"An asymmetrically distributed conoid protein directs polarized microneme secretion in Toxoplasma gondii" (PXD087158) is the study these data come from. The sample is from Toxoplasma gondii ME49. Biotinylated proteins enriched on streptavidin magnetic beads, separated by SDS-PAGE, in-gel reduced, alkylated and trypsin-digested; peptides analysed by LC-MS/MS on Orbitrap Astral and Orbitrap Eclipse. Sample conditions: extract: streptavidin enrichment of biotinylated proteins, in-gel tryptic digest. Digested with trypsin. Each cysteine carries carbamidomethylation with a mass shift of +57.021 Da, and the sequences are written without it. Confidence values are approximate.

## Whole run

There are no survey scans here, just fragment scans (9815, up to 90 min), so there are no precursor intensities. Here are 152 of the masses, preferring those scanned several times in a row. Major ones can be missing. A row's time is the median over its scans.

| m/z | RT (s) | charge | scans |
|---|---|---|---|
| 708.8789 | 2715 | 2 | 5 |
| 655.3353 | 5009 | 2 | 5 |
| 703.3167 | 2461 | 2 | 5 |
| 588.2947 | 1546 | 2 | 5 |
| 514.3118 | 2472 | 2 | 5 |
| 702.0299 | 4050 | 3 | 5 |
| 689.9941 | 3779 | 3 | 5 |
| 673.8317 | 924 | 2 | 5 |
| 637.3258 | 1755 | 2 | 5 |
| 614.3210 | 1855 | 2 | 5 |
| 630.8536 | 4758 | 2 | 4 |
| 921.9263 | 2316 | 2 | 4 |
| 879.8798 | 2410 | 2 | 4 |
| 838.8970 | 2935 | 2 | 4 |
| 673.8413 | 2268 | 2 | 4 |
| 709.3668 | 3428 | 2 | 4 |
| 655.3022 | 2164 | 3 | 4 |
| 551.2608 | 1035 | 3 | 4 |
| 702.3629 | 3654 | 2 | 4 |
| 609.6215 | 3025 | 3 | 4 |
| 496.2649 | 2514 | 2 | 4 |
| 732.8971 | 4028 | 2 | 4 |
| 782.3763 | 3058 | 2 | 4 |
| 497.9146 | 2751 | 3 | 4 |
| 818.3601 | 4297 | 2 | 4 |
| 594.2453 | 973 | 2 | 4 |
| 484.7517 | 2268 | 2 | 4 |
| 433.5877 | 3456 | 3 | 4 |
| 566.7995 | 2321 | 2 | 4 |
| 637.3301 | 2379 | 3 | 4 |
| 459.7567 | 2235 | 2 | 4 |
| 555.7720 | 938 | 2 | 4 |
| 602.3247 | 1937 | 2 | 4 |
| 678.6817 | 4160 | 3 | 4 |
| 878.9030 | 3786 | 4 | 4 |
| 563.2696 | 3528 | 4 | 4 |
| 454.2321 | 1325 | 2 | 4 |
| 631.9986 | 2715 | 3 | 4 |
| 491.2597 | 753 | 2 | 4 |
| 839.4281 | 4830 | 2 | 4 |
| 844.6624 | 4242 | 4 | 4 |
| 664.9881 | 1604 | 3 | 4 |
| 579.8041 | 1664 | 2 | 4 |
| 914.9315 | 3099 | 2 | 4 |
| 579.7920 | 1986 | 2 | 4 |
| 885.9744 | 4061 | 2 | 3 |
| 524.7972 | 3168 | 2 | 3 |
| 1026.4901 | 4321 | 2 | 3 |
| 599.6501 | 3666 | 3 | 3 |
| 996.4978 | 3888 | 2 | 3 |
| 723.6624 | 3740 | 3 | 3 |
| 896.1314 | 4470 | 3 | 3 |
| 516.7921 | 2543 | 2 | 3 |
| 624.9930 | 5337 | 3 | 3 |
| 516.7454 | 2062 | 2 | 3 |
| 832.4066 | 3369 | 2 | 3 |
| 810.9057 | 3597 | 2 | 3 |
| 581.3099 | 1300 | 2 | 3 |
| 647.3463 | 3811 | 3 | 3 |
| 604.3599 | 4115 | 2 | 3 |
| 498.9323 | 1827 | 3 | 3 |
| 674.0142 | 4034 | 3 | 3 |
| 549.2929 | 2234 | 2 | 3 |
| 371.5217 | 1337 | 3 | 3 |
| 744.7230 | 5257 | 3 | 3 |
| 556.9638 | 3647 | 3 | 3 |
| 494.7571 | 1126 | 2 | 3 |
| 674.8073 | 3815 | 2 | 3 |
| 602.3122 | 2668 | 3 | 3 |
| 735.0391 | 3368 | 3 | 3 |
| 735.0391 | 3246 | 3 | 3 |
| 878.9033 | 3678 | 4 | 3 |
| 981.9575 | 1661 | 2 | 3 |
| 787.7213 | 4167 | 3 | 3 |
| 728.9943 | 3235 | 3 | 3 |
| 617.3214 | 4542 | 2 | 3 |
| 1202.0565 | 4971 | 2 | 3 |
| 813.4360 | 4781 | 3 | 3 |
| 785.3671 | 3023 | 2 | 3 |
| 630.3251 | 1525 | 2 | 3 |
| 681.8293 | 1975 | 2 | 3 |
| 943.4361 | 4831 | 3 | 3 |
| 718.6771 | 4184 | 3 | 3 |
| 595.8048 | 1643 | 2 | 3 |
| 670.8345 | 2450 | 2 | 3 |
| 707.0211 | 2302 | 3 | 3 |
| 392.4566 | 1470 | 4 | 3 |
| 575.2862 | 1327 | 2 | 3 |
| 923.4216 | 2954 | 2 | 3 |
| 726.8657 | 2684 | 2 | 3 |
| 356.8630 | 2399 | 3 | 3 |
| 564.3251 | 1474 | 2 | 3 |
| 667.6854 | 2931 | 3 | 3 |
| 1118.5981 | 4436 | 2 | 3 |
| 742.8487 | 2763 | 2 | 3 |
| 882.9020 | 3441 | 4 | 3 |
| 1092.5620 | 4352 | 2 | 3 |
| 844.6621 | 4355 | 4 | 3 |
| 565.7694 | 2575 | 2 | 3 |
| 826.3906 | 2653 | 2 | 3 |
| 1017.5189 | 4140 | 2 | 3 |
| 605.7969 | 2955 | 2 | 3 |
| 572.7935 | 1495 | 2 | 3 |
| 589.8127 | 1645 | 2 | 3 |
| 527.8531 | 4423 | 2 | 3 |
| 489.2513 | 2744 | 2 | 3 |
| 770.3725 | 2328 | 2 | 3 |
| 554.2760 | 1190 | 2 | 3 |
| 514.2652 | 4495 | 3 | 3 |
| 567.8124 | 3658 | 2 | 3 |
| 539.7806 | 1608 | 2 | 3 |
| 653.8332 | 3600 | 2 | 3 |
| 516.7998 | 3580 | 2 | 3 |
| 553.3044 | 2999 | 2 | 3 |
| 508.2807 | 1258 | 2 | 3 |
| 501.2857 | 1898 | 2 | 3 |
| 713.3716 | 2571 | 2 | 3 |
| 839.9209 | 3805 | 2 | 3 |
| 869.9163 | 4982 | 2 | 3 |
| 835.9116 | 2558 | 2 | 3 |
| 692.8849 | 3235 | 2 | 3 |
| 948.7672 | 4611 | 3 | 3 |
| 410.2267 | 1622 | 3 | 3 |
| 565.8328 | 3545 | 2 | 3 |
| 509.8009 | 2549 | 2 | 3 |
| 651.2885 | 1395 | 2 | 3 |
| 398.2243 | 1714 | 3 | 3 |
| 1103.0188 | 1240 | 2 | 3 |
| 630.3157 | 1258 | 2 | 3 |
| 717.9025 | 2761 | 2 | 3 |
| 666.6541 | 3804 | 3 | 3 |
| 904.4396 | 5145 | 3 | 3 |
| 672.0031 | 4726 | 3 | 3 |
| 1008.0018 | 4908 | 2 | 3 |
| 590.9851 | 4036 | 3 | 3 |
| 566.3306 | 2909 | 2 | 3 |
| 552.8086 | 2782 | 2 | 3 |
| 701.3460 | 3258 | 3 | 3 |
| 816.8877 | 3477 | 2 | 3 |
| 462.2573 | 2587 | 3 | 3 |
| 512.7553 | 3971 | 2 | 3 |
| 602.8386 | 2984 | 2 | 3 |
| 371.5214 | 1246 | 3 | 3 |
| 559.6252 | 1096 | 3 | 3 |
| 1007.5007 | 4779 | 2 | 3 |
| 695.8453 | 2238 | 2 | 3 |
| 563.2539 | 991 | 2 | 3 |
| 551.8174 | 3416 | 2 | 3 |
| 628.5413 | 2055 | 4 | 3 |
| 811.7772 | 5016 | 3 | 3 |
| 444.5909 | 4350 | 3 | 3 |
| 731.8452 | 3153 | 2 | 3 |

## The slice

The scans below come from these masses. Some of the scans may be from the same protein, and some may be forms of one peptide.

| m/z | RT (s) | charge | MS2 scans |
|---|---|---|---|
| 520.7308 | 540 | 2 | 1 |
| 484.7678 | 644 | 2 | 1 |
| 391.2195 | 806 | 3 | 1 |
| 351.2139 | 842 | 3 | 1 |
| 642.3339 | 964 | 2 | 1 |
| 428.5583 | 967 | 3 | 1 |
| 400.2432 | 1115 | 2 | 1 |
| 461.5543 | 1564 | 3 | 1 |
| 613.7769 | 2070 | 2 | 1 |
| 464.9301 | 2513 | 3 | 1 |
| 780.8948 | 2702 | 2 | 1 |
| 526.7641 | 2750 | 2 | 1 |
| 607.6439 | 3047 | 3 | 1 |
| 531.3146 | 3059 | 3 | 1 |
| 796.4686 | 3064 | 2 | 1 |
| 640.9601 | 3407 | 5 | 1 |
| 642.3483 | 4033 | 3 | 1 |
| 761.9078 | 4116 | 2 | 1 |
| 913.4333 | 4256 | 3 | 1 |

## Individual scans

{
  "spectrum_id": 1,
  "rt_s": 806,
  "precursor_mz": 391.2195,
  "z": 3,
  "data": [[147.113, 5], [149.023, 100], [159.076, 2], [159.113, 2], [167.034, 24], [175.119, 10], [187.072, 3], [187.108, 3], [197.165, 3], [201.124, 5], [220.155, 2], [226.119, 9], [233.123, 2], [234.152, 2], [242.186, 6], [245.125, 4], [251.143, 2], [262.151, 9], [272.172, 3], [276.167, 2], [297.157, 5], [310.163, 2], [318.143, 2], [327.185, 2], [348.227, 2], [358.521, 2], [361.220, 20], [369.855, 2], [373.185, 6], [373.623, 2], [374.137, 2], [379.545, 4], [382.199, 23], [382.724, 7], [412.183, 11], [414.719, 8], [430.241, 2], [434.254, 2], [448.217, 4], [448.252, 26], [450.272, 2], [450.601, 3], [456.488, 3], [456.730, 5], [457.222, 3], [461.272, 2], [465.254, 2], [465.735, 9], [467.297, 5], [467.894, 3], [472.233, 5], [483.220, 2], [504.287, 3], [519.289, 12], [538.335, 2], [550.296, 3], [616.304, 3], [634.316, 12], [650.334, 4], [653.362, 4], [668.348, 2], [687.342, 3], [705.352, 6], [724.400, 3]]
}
Identified fragments:
175.12	y1 +R
262.15	y2 +S
361.22	y3 +V
448.25	y4 +S
519.29	y5 +A
634.32	y6 +D
705.35	y7 +A
465.74	y9²⁺ +PQ
242.19	b2 +KI
467.30	b4 +PQ
234.15	b4²⁺
538.34	b5 +A
653.36	b6 +D
327.19	b6²⁺
724.40	b7 +A
245.13	y2-NH3
430.24	y4-H2O
251.14	y5-H2O²⁺
616.30	y6-H2O
687.34	y7-H2O
456.73	y9-H2O²⁺
457.22	y9-NH3²⁺
450.27	b4-NH3
297.16	PQA internal
412.18	PQAD internal
483.22	PQADA internal
What it could be:
1. KIPQADASVSR (confidence 99%)

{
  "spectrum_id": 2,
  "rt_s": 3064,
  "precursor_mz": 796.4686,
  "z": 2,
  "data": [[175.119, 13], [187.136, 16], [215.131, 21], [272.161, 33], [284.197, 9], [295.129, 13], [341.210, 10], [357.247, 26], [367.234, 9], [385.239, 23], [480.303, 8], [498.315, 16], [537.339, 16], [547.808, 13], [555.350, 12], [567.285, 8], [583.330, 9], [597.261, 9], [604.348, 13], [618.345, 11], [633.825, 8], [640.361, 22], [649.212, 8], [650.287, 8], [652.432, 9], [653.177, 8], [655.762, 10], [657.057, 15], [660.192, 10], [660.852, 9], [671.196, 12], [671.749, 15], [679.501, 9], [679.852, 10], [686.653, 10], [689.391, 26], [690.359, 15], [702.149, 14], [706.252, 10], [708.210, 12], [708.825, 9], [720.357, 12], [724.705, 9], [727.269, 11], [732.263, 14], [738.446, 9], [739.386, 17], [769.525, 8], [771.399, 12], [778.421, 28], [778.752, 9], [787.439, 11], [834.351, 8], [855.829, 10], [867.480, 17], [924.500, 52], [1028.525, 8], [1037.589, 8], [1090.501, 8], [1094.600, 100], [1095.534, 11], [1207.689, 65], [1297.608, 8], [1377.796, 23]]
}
Identified fragments:
175.12	y1 +R
583.33	y5
867.48	y8 +QVG
924.50	y9 +G
1037.59	y10 +L
1094.60	y11 +G
547.81	y11²⁺
1207.69	y12 +I
604.35	y12²⁺
1377.80	y14 +GI
272.16	b3 +TIG
385.24	b4 +I
555.35	b6 +IG
367.23	b4-H2O
537.34	b6-H2O
357.25	a4
284.20	IGI internal
What it could be:
1. TIGIIGLGQVGTHVAR (confidence 99%)

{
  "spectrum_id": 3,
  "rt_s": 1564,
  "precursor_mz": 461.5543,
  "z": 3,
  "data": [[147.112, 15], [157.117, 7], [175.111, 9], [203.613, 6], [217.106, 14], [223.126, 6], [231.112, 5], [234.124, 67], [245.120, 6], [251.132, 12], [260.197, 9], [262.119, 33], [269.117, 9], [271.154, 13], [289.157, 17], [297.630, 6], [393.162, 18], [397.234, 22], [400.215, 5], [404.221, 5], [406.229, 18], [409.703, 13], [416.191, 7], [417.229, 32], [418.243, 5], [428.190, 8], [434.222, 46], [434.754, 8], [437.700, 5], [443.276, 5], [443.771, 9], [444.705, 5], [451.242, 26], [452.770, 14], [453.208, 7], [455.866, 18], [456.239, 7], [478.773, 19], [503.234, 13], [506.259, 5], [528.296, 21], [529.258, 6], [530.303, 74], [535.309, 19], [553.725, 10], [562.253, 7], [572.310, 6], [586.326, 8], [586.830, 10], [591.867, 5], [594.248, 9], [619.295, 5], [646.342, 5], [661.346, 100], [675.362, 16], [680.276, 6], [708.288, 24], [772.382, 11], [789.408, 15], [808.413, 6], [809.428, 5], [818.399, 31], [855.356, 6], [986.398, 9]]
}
Identified fragments:
147.11	y1 +K
260.20	y2 +L
528.30	y4 +MH
675.36	y5 +F
789.41	y6 +N
271.15	b3 +RGG
434.22	b4 +Y
594.25	b5 +C
297.63	b5²⁺
708.29	b6 +N
855.36	b7 +F
428.19	b7²⁺
986.40	b8 +M
772.38	y6-NH3
553.73	b9-NH3²⁺
393.16	NFM internal
529.26	FMHL internal
What it could be:
1. RGGYCNFMHLK (confidence 99%)

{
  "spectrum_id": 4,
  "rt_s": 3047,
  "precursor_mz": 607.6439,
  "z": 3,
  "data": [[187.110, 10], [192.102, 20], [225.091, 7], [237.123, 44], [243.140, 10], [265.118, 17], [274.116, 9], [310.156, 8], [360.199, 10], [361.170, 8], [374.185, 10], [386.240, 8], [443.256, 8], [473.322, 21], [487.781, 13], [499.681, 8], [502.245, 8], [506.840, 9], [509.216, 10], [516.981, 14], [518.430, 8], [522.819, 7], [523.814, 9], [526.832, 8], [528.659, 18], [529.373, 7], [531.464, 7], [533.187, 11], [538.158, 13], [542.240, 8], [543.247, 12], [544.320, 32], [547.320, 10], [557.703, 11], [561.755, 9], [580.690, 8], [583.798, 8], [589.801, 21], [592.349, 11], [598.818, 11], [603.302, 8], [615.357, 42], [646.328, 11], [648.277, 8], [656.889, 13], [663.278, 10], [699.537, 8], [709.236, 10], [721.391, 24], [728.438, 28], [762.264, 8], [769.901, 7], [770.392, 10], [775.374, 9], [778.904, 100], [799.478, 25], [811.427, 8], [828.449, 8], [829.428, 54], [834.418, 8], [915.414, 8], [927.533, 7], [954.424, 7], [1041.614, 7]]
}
Identified fragments:
360.20	y3 +QGR
544.32	y5 +AL
615.36	y6 +A
728.44	y7 +L
799.48	y8 +A
1041.61	y10 +NK
592.35	y12²⁺ +AA
721.39	y14²⁺ +EE
778.90	y15²⁺ +D
829.43	y16²⁺ +T
265.12	b2 +YT
769.90	y15-H2O²⁺
770.39	y15-NH3²⁺
237.12	a2
What it could be:
1. YTDEEAANKALAALQGR (confidence 99%)

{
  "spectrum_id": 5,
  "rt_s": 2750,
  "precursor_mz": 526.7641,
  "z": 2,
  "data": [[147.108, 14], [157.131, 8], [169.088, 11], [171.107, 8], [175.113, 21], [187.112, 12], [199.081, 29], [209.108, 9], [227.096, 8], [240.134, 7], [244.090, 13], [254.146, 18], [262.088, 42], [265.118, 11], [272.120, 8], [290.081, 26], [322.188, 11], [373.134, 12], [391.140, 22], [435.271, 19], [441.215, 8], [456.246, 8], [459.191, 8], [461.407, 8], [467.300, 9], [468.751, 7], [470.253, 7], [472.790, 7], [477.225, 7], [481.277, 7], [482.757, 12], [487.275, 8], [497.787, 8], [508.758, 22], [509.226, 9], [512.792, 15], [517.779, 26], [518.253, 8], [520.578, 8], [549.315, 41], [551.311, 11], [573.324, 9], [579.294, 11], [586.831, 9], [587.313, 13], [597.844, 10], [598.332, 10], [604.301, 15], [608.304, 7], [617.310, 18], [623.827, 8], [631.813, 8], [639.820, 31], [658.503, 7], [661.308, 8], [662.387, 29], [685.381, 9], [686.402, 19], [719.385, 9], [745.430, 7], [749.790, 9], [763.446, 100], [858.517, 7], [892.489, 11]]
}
Identified fragments:
322.19	y2 +FR
435.27	y3 +L
549.32	y4 +N
763.45	y6 +TL
892.49	y7 +E
290.08	b2 +CE
745.43	y6-H2O
262.09	a2
518.25	precursor-NH3²⁺
What it could be:
1. CETLNLFR (confidence 99%)

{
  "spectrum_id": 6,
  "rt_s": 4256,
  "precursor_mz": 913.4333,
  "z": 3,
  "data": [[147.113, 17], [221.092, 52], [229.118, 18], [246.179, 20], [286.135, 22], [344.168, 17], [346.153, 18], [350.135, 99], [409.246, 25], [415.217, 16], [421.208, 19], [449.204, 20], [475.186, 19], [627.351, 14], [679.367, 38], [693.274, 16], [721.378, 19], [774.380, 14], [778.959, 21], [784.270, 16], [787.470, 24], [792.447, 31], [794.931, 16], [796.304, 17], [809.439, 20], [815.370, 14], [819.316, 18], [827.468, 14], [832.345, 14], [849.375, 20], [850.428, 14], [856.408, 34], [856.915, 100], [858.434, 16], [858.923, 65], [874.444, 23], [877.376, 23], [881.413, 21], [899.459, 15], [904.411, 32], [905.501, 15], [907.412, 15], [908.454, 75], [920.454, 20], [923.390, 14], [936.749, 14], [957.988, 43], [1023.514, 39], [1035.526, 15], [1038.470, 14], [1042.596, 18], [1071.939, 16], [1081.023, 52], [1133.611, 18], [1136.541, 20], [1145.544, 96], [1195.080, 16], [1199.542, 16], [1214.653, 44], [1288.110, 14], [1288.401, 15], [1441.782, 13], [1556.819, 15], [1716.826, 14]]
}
Identified fragments:
147.11	y1 +K
246.18	y2 +V
409.25	y3 +Y
1042.60	y9
1214.65	y11 +GD
1441.78	y13 +NI
1556.82	y14 +D
1716.83	y15 +C
858.92	y15²⁺
908.45	y16²⁺ +V
957.99	y17²⁺ +V
1023.51	y18²⁺ +M
1081.02	y19²⁺ +D
1145.54	y20²⁺ +E
1195.08	y21²⁺ +V
1288.11	y23²⁺ +GE
221.09	b2 +YG
350.14	b3 +E
449.20	b4 +V
693.27	b6 +ED
923.39	b8 +MV
899.46	y16-H2O²⁺
1136.54	y20-H2O²⁺
421.21	a4
229.12	EV internal
475.19	VEDM internal
What it could be:
1. YGEVEDMVVCDNIGDHIIGNVYVK (confidence 99%)

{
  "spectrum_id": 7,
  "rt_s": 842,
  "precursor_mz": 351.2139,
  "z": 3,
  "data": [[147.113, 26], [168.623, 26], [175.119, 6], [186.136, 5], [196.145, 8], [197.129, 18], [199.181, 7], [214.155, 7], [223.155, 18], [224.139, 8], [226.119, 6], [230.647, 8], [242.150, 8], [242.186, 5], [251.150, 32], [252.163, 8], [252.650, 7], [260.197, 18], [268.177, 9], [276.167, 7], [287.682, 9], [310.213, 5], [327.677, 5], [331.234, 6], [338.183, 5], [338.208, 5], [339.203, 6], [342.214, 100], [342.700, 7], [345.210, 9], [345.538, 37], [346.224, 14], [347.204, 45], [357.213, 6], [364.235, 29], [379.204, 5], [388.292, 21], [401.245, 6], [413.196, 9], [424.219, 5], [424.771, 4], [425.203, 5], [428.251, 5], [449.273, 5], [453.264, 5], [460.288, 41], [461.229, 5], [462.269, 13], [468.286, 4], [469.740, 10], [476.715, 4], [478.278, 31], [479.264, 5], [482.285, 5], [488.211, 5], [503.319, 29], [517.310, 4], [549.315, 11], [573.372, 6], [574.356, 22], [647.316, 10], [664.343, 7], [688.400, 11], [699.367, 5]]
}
Identified fragments:
147.11	y1 +K
260.20	y2 +L
388.29	y3 +K
503.32	y4 +D
252.16	y4²⁺
574.36	y5 +A
287.68	y5²⁺
688.40	y6 +N
401.25	y7²⁺ +I
251.15	b2 +HL
364.24	b3 +I
478.28	b4 +N
549.32	b5 +A
664.34	b6 +D
453.26	b8²⁺ +KL
242.19	y2-H2O
186.14	y3-NH3²⁺
449.27	y8-NH3²⁺
346.22	b3-H2O
647.32	b6-NH3
223.16	a2
345.21	precursor-H2O³⁺
345.54	precursor-NH3³⁺
357.21	DKL internal
428.25	ADKL internal
What it could be:
1. HLINADKLK (confidence 99%)

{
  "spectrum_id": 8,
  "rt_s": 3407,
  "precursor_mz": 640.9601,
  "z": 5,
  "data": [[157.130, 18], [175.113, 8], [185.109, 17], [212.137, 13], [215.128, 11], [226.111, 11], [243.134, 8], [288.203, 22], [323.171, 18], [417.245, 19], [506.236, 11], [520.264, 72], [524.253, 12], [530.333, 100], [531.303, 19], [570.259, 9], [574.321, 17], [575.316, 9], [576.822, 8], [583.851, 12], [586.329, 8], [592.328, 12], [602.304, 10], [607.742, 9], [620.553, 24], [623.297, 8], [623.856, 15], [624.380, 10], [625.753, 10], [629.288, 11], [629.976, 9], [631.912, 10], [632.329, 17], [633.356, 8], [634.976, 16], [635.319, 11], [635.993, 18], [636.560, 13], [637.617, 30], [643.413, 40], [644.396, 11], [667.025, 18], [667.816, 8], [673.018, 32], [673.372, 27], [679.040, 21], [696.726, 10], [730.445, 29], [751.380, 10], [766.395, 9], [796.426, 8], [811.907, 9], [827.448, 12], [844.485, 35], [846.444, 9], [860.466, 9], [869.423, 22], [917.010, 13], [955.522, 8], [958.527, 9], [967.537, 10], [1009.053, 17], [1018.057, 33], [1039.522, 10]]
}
Identified fragments:
288.20	y2 +LR
417.25	y3 +E
530.33	y4 +L
643.41	y5 +I
730.45	y6 +S
844.49	y7 +N
574.32	b10²⁺
623.86	b11²⁺ +V
860.47	b15²⁺
917.01	b16²⁺ +L
967.54	b17²⁺ +T
1018.06	b18²⁺ +T
679.04	b18³⁺
955.52	y8-NH3
575.32	y10-NH3²⁺
958.53	b17-H2O²⁺
1009.05	b18-H2O²⁺
323.17	PPQ internal
What it could be:
1. IAQEHKVELVVSKEELTTPPQNSILELR (confidence 90%)

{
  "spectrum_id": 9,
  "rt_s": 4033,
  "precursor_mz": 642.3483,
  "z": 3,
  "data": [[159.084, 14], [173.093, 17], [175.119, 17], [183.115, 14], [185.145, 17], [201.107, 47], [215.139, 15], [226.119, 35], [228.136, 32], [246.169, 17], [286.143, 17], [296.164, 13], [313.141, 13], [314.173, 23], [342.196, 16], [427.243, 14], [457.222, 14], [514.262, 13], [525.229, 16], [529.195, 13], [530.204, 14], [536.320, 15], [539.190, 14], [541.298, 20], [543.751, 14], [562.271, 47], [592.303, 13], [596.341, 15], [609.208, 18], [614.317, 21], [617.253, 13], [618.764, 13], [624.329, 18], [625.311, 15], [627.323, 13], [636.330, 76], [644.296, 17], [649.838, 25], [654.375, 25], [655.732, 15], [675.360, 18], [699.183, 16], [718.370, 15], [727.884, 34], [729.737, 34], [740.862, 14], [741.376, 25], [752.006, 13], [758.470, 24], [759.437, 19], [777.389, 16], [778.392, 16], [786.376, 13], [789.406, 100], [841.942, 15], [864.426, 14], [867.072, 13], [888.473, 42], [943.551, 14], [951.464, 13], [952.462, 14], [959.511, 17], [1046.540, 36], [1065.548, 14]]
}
Identified fragments:
175.12	y1 +R
562.27	y4 +QCV
675.36	y5 +L
789.41	y6 +N
888.47	y7 +V
959.51	y8 +A
1046.54	y9 +S
636.33	y11²⁺ +PQ
314.17	b3 +EAL
541.30	b6 +LGG
627.32	y11-H2O²⁺
741.38	y14-NH3²⁺
296.16	b3-H2O
173.09	a2
228.14	LGG internal
What it could be:
1. EALLGGLPQSAVNLQCVR (confidence 99%)

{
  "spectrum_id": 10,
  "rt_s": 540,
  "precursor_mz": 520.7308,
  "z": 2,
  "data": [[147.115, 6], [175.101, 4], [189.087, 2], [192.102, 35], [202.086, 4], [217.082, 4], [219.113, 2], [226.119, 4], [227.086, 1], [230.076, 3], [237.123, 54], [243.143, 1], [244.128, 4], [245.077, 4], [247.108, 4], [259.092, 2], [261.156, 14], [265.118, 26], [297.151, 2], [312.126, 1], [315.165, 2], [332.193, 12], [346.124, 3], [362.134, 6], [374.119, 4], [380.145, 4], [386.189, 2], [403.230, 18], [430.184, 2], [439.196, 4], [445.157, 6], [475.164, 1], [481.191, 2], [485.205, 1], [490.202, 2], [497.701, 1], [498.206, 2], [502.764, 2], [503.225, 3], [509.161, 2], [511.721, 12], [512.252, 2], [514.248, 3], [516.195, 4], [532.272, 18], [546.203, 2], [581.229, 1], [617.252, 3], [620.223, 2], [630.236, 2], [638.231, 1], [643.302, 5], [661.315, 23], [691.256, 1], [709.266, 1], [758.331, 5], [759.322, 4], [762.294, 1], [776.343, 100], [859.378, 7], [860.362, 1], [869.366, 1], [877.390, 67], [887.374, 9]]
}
Compared with scan 4, the neutral mass is about 780.46 Da lighter. The peaks in common include scan 4's b2. Moved by the same mass, divided by the ion's charge: that scan's y10 to 261.16 (y2 here), y16²⁺ to 439.20 (y8²⁺ here).
Identified fragments:
147.12	y1 +K
261.16	y2 +N
332.19	y3 +A
403.23	y4 +A
532.27	y5 +E
661.32	y6 +E
776.34	y7 +D
877.39	y8 +T
439.20	y8²⁺
265.12	b2 +YT
380.15	b3 +D
638.23	b5 +EE
709.27	b6 +A
243.14	y2-H2O
244.13	y2-NH3
315.17	y3-NH3
643.30	y6-H2O
758.33	y7-H2O
759.32	y7-NH3
859.38	y8-H2O
860.36	y8-NH3
247.11	b2-H2O
362.13	b3-H2O
620.22	b5-H2O
691.26	b6-H2O
762.29	b7-H2O
237.12	a2
511.72	precursor-H2O²⁺
189.09	TD-CO internal
217.08	TD internal
245.08	DE internal
259.09	EE internal
346.12	TDE internal
374.12	DEE internal
445.16	DEEA internal
475.16	TDEE internal
What it could be:
1. YTDEEAANK (confidence 99%)

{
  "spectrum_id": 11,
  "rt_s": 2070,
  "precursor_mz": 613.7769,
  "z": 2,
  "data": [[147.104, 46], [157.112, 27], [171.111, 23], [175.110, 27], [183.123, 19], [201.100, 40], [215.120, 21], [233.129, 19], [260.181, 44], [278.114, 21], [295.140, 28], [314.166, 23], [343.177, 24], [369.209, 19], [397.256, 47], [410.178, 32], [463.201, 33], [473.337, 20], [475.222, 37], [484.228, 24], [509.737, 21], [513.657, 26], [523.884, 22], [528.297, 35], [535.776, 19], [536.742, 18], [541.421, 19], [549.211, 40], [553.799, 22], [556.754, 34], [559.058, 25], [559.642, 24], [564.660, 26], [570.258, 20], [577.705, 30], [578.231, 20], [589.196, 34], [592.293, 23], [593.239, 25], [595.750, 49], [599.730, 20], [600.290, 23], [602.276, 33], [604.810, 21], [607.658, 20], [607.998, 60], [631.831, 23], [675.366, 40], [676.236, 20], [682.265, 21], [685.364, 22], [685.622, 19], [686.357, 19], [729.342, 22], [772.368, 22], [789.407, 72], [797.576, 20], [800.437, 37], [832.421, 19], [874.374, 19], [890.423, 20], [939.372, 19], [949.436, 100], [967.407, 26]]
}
Against scan 3, the neutral mass is about 156.10 Da lighter. Recurring here: scan 3's y4, y5 and y6. Shifted by that mass: that scan's b4 to 278.11 (b3 here).
Identified fragments:
397.26	y3 +HLK
528.30	y4 +M
675.37	y5 +F
789.41	y6 +N
949.44	y7 +C
475.22	y7²⁺
556.75	y8²⁺ +Y
278.11	b3 +GGY
What it could be:
1. GGYCNFMHLK (confidence 99%)

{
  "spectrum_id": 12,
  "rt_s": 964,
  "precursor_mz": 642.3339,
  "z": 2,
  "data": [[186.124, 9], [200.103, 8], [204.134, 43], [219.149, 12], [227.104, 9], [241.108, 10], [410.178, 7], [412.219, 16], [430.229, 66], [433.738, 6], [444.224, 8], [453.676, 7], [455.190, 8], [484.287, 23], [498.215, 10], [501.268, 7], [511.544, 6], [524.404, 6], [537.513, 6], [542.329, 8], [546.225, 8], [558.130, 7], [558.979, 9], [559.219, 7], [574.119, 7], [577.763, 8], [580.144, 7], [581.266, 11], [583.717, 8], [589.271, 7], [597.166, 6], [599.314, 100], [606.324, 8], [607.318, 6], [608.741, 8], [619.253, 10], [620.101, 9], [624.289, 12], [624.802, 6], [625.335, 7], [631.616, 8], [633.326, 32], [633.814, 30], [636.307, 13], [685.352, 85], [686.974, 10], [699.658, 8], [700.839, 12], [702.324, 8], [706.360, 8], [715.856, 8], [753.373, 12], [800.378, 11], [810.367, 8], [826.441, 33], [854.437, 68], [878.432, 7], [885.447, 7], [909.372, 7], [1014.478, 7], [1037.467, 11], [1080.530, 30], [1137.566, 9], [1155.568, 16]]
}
Identified fragments:
204.13	y2 +GK
430.23	y4 +PE
501.27	y5 +A
685.35	y7 +PS
800.38	y8 +D
1014.48	y10 +VD
484.29	b4
599.31	b5 +D
854.44	b8 +PSA
1080.53	b10 +PE
186.12	y2-H2O
412.22	y4-H2O
826.44	a8
633.33	precursor-H2O²⁺
633.81	precursor-NH3²⁺
227.10	PE internal
What it could be:
1. RLVDDPSAPEGK (confidence 99%)

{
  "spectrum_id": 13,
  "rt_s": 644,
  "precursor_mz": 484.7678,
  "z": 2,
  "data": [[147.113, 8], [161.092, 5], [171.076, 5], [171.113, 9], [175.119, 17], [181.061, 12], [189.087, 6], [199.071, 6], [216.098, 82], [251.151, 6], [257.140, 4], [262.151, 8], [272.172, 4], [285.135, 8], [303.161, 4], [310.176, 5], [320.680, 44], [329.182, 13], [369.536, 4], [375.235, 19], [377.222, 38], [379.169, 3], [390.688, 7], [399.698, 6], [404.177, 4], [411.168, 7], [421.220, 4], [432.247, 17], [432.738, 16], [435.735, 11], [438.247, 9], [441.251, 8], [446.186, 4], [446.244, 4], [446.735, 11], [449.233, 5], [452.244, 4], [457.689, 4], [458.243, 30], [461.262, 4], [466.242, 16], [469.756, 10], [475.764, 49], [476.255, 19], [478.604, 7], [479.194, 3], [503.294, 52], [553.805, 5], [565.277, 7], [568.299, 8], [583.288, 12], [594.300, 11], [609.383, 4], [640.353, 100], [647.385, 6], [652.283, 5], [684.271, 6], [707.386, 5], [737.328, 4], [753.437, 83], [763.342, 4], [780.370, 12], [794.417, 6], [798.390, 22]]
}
Identified fragments:
175.12	y1 +R
262.15	y2 +S
375.24	y3 +L
503.29	y4 +Q
640.35	y5 +H
320.68	y5²⁺
753.44	y6 +L
377.22	y6²⁺
441.25	y7²⁺ +Q
216.10	b2 +SQ
329.18	b3 +L
466.24	b4 +H
594.30	b5 +Q
707.39	b6 +L
794.42	b7 +S
432.25	y7-H2O²⁺
432.74	y7-NH3²⁺
199.07	b2-NH3
438.25	a4
475.76	precursor-H2O²⁺
476.26	precursor-NH3²⁺
251.15	LH internal
What it could be:
1. SQLHQLSR (confidence 99%)

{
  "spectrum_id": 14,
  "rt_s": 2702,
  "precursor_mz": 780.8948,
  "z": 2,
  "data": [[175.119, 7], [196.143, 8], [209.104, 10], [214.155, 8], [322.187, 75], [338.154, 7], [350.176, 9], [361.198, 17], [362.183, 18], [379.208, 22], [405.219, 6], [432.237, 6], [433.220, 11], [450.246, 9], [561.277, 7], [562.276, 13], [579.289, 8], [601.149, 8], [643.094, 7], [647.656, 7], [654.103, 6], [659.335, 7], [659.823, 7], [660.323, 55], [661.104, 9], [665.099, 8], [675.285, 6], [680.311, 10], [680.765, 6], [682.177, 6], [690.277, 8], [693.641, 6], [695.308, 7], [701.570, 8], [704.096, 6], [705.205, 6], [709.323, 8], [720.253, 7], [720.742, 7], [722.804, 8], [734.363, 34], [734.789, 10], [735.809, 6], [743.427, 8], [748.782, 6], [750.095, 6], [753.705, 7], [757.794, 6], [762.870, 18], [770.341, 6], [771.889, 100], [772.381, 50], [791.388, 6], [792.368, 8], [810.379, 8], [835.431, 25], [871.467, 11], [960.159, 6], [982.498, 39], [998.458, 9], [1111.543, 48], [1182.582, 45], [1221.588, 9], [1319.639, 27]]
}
Identified fragments:
175.12	y1 +R
322.19	y2 +F
835.43	y7
982.50	y8 +F
1111.54	y9 +E
1182.58	y10 +A
1319.64	y11 +H
660.32	y11²⁺
379.21	b3 +QIH
450.25	b4 +A
579.29	b5 +E
361.20	b3-H2O
362.18	b3-NH3
432.24	b4-H2O
433.22	b4-NH3
561.28	b5-H2O
810.38	b7-NH3
1221.59	b11-H2O
214.16	a2
771.89	precursor-H2O²⁺
772.38	precursor-NH3²⁺
209.10	HA internal
What it could be:
1. QIHAEFTPVTDFR (confidence 99%)

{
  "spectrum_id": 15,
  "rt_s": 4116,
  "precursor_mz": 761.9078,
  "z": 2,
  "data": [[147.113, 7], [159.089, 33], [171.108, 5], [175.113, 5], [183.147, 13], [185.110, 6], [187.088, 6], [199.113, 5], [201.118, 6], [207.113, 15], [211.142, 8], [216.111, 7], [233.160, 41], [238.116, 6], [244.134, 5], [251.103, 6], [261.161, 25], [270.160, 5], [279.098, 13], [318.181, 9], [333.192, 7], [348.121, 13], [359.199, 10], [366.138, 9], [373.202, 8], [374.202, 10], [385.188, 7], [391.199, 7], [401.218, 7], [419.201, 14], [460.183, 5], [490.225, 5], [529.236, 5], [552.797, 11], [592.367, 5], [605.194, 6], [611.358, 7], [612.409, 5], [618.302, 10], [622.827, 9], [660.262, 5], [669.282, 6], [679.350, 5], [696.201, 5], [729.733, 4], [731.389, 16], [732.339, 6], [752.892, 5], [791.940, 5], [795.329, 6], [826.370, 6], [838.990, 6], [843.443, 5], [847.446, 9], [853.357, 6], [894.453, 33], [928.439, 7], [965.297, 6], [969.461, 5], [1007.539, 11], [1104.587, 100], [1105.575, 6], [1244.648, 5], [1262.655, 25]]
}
Identified fragments:
359.20	y3 +PSR
618.30	y5 +QM
731.39	y6 +L
894.45	y7 +Y
1007.54	y8 +I
1104.59	y9 +P
552.80	y9²⁺
1262.66	y11 +GT
261.16	b2 +FL
318.18	b3 +G
622.83	y11-H2O²⁺
401.22	b4-H2O
611.36	b6-H2O
1244.65	b11-NH3
183.15	PI-CO internal
211.14	PI internal
What it could be:
1. FLGTPIYLQMPSR (confidence 99%)

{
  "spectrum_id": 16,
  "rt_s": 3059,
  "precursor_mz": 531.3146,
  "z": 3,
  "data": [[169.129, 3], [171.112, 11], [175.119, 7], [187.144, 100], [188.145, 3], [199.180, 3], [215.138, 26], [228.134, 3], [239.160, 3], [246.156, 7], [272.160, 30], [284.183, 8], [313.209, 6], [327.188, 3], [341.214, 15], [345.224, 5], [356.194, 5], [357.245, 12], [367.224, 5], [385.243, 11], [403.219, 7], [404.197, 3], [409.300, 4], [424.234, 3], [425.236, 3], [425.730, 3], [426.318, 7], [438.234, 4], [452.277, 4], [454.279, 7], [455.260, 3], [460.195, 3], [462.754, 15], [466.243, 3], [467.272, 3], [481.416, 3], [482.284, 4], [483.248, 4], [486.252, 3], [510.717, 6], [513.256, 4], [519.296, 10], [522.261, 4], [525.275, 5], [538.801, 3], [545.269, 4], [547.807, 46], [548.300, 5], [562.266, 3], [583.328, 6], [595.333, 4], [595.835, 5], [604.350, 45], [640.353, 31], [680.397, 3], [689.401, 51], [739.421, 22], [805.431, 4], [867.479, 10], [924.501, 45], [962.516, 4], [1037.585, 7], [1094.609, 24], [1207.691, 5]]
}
The same neutral mass as scan 2, in a different charge state and at about the same time. Shared peaks include scan 2's y5, y8, y9, y10, y11, y11²⁺, y12 and y12²⁺.
Identified fragments:
175.12	y1 +R
246.16	y2 +A
345.22	y3 +V
482.28	y4 +H
583.33	y5 +T
640.35	y6 +G
739.42	y7 +V
867.48	y8 +Q
924.50	y9 +G
462.75	y9²⁺
1037.59	y10 +L
519.30	y10²⁺
1094.61	y11 +G
547.81	y11²⁺
1207.69	y12 +I
604.35	y12²⁺
689.40	y14²⁺ +GI
215.14	b2 +TI
272.16	b3 +G
385.24	b4 +I
425.24	y8-H2O²⁺
425.73	y8-NH3²⁺
538.80	y11-H2O²⁺
595.84	y12-NH3²⁺
680.40	y14-H2O²⁺
187.14	a2
171.11	IG internal
228.13	QV internal
356.19	GLGQ internal
What it could be:
1. TIGIIGLGQVGTHVAR (confidence 99%)

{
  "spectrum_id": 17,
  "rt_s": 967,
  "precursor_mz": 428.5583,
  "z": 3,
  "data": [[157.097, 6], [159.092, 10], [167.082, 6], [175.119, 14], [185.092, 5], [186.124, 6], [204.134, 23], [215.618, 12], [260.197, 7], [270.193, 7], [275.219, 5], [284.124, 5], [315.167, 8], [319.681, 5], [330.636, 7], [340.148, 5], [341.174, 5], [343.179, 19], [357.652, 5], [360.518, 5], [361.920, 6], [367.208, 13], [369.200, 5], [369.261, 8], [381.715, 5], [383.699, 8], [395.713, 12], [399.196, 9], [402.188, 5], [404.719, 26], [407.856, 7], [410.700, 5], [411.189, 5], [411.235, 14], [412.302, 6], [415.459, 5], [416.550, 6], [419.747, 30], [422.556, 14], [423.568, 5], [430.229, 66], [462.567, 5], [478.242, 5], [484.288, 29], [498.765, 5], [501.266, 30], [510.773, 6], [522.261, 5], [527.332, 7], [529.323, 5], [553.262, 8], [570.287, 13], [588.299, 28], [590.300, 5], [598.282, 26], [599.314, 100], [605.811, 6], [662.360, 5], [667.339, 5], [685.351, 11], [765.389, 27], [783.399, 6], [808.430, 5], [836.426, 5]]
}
Same neutral mass as scan 12, in a different charge state and at about the same time. The peaks in common include scan 12's b4, b5, y2, y4, y5 and y7.
Identified fragments:
204.13	y2 +GK
430.23	y4 +PE
215.62	y4²⁺
501.27	y5 +A
588.30	y6 +S
685.35	y7 +P
343.18	y7²⁺
270.19	b2 +RL
369.26	b3 +V
484.29	b4 +D
599.31	b5 +D
783.40	b7 +PS
186.12	y2-H2O
315.17	y3-H2O
570.29	y6-H2O
667.34	y7-H2O
765.39	b7-H2O
836.43	b8-H2O
422.56	precursor-H2O³⁺
157.10	PS-CO internal
167.08	PS-H2O internal
185.09	PS internal
284.12	PEG internal
What it could be:
1. RLVDDPSAPEGK (confidence 99%)

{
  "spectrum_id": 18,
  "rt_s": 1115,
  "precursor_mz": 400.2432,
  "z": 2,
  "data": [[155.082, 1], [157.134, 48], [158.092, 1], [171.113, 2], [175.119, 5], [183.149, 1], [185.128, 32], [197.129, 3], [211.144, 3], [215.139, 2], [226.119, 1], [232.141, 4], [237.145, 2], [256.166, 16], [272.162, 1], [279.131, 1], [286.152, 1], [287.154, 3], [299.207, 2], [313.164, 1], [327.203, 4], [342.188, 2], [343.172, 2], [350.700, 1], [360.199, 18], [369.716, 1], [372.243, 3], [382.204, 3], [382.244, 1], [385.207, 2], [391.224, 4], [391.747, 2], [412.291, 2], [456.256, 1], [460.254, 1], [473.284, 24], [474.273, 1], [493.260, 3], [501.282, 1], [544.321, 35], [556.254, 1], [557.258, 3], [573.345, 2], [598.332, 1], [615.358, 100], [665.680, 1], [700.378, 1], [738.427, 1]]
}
Relative to scan 4, the neutral mass is about 1021.44 Da lighter. Shared peaks include scan 4's y3, y5 and y6.
Identified fragments:
175.12	y1 +R
232.14	y2 +G
360.20	y3 +Q
473.28	y4 +L
237.15	y4²⁺
544.32	y5 +A
615.36	y6 +A
185.13	b2 +AL
256.17	b3 +A
327.20	b4 +A
158.09	y1-NH3
342.19	y3-H2O
343.17	y3-NH3
456.26	y4-NH3
598.33	y6-NH3
157.13	a2
299.21	a4
What it could be:
1. ALAALQGR (confidence 99%)

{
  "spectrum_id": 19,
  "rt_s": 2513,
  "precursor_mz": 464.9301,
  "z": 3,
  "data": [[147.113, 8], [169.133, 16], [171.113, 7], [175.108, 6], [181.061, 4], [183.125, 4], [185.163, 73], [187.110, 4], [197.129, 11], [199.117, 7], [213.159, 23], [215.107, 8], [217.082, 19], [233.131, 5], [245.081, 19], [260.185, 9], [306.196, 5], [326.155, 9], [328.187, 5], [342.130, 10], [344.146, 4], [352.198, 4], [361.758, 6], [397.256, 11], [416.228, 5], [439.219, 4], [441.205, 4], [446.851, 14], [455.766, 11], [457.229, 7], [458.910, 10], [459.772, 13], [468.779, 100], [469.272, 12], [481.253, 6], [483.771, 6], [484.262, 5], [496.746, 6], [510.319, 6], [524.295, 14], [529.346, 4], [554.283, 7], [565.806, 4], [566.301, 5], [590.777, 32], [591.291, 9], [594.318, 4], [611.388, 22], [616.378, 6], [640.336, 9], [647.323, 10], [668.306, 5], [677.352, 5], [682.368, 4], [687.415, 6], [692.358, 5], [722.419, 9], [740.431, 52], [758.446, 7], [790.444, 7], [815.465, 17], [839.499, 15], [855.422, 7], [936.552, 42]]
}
Identified fragments:
147.11	y1 +K
397.26	y3 +HL
611.39	y5 +TL
306.20	y5²⁺
740.43	y6 +E
839.50	y7 +V
936.55	y8 +P
468.78	y8²⁺
213.16	b2 +LV
328.19	b3 +D
457.23	b4 +E
554.28	b5 +P
722.42	y6-H2O
459.77	y8-H2O²⁺
524.30	y9-H2O²⁺
439.22	b4-H2O
185.16	a2
169.13	PV-CO internal
197.13	PV internal
342.13	DEP internal
344.15	VDE internal
352.20	TLH internal
What it could be:
1. LVDEPVETLHLK (confidence 99%)

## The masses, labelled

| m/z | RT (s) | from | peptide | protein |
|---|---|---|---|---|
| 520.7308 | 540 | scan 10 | YTDEEAANK | U2 snRNP auxiliary factor, putative (A0A125YHP5) |
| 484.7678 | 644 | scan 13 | SQLHQLSR | Transmembrane protein (A0A125YYD0) |
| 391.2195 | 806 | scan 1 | KIPQADASVSR | D-3-phosphoglycerate dehydrogenase (A0A125YMY9) |
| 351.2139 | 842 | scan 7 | HLINADKLK | D-3-phosphoglycerate dehydrogenase (A0A125YMY9) |
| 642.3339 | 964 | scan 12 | RLVDDPSAPEGK | D-3-phosphoglycerate dehydrogenase (A0A125YMY9) |
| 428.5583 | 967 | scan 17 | RLVDDPSAPEGK | D-3-phosphoglycerate dehydrogenase (A0A125YMY9) |
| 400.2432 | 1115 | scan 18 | ALAALQGR | U2 snRNP auxiliary factor, putative (A0A125YHP5) |
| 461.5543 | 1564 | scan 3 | RGGYCNFMHLK | U2 snRNP auxiliary factor, putative (A0A125YHP5) |
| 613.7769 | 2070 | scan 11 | GGYCNFMHLK | U2 snRNP auxiliary factor, putative (A0A125YHP5) |
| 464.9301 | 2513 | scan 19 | LVDEPVETLHLK | D-3-phosphoglycerate dehydrogenase (A0A125YMY9) |
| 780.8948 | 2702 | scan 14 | QIHAEFTPVTDFR | U2 snRNP auxiliary factor, putative (A0A125YHP5) |
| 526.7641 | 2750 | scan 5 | CETLNLFR | Transmembrane protein (A0A125YYD0) |
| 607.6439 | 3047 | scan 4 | YTDEEAANKALAALQGR | U2 snRNP auxiliary factor, putative (A0A125YHP5) |
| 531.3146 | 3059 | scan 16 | TIGIIGLGQVGTHVAR | D-3-phosphoglycerate dehydrogenase (A0A125YMY9) |
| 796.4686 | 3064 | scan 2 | TIGIIGLGQVGTHVAR | D-3-phosphoglycerate dehydrogenase (A0A125YMY9) |
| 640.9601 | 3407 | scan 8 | IAQEHKVELVVSKEELTTPPQNSILELR | D-3-phosphoglycerate dehydrogenase (A0A125YMY9) |
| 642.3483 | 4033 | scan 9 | EALLGGLPQSAVNLQCVR | D-3-phosphoglycerate dehydrogenase (A0A125YMY9) |
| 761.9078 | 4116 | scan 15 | FLGTPIYLQMPSR | D-3-phosphoglycerate dehydrogenase (A0A125YMY9) |
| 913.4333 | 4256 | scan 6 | YGEVEDMVVCDNIGDHIIGNVYVK | U2 snRNP auxiliary factor, putative (A0A125YHP5) |

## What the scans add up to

- Scans 1, 2, 7, 8, 9, 12, 15, 16, 17 and 19: 8 peptides of D-3-phosphoglycerate dehydrogenase (TGME49_239820, A0A125YMY9). These scans cover residues 128-138, 155-170, 223-231, 319-336, 357-368, 406-433, 458-470 and 548-559 of its 604 residues.
- Scans 3, 4, 6, 10, 11, 14 and 18: 7 peptides of U2 snRNP auxiliary factor, putative (TGME49_236910, A0A125YHP5). These scans cover residues 93-133, 139-151 and 165-175 of its 254 residues.
- Scans 5 and 13: 2 peptides of Transmembrane protein (TGME49_260810, A0A125YYD0). These scans cover residues 24-39 of its 277 residues.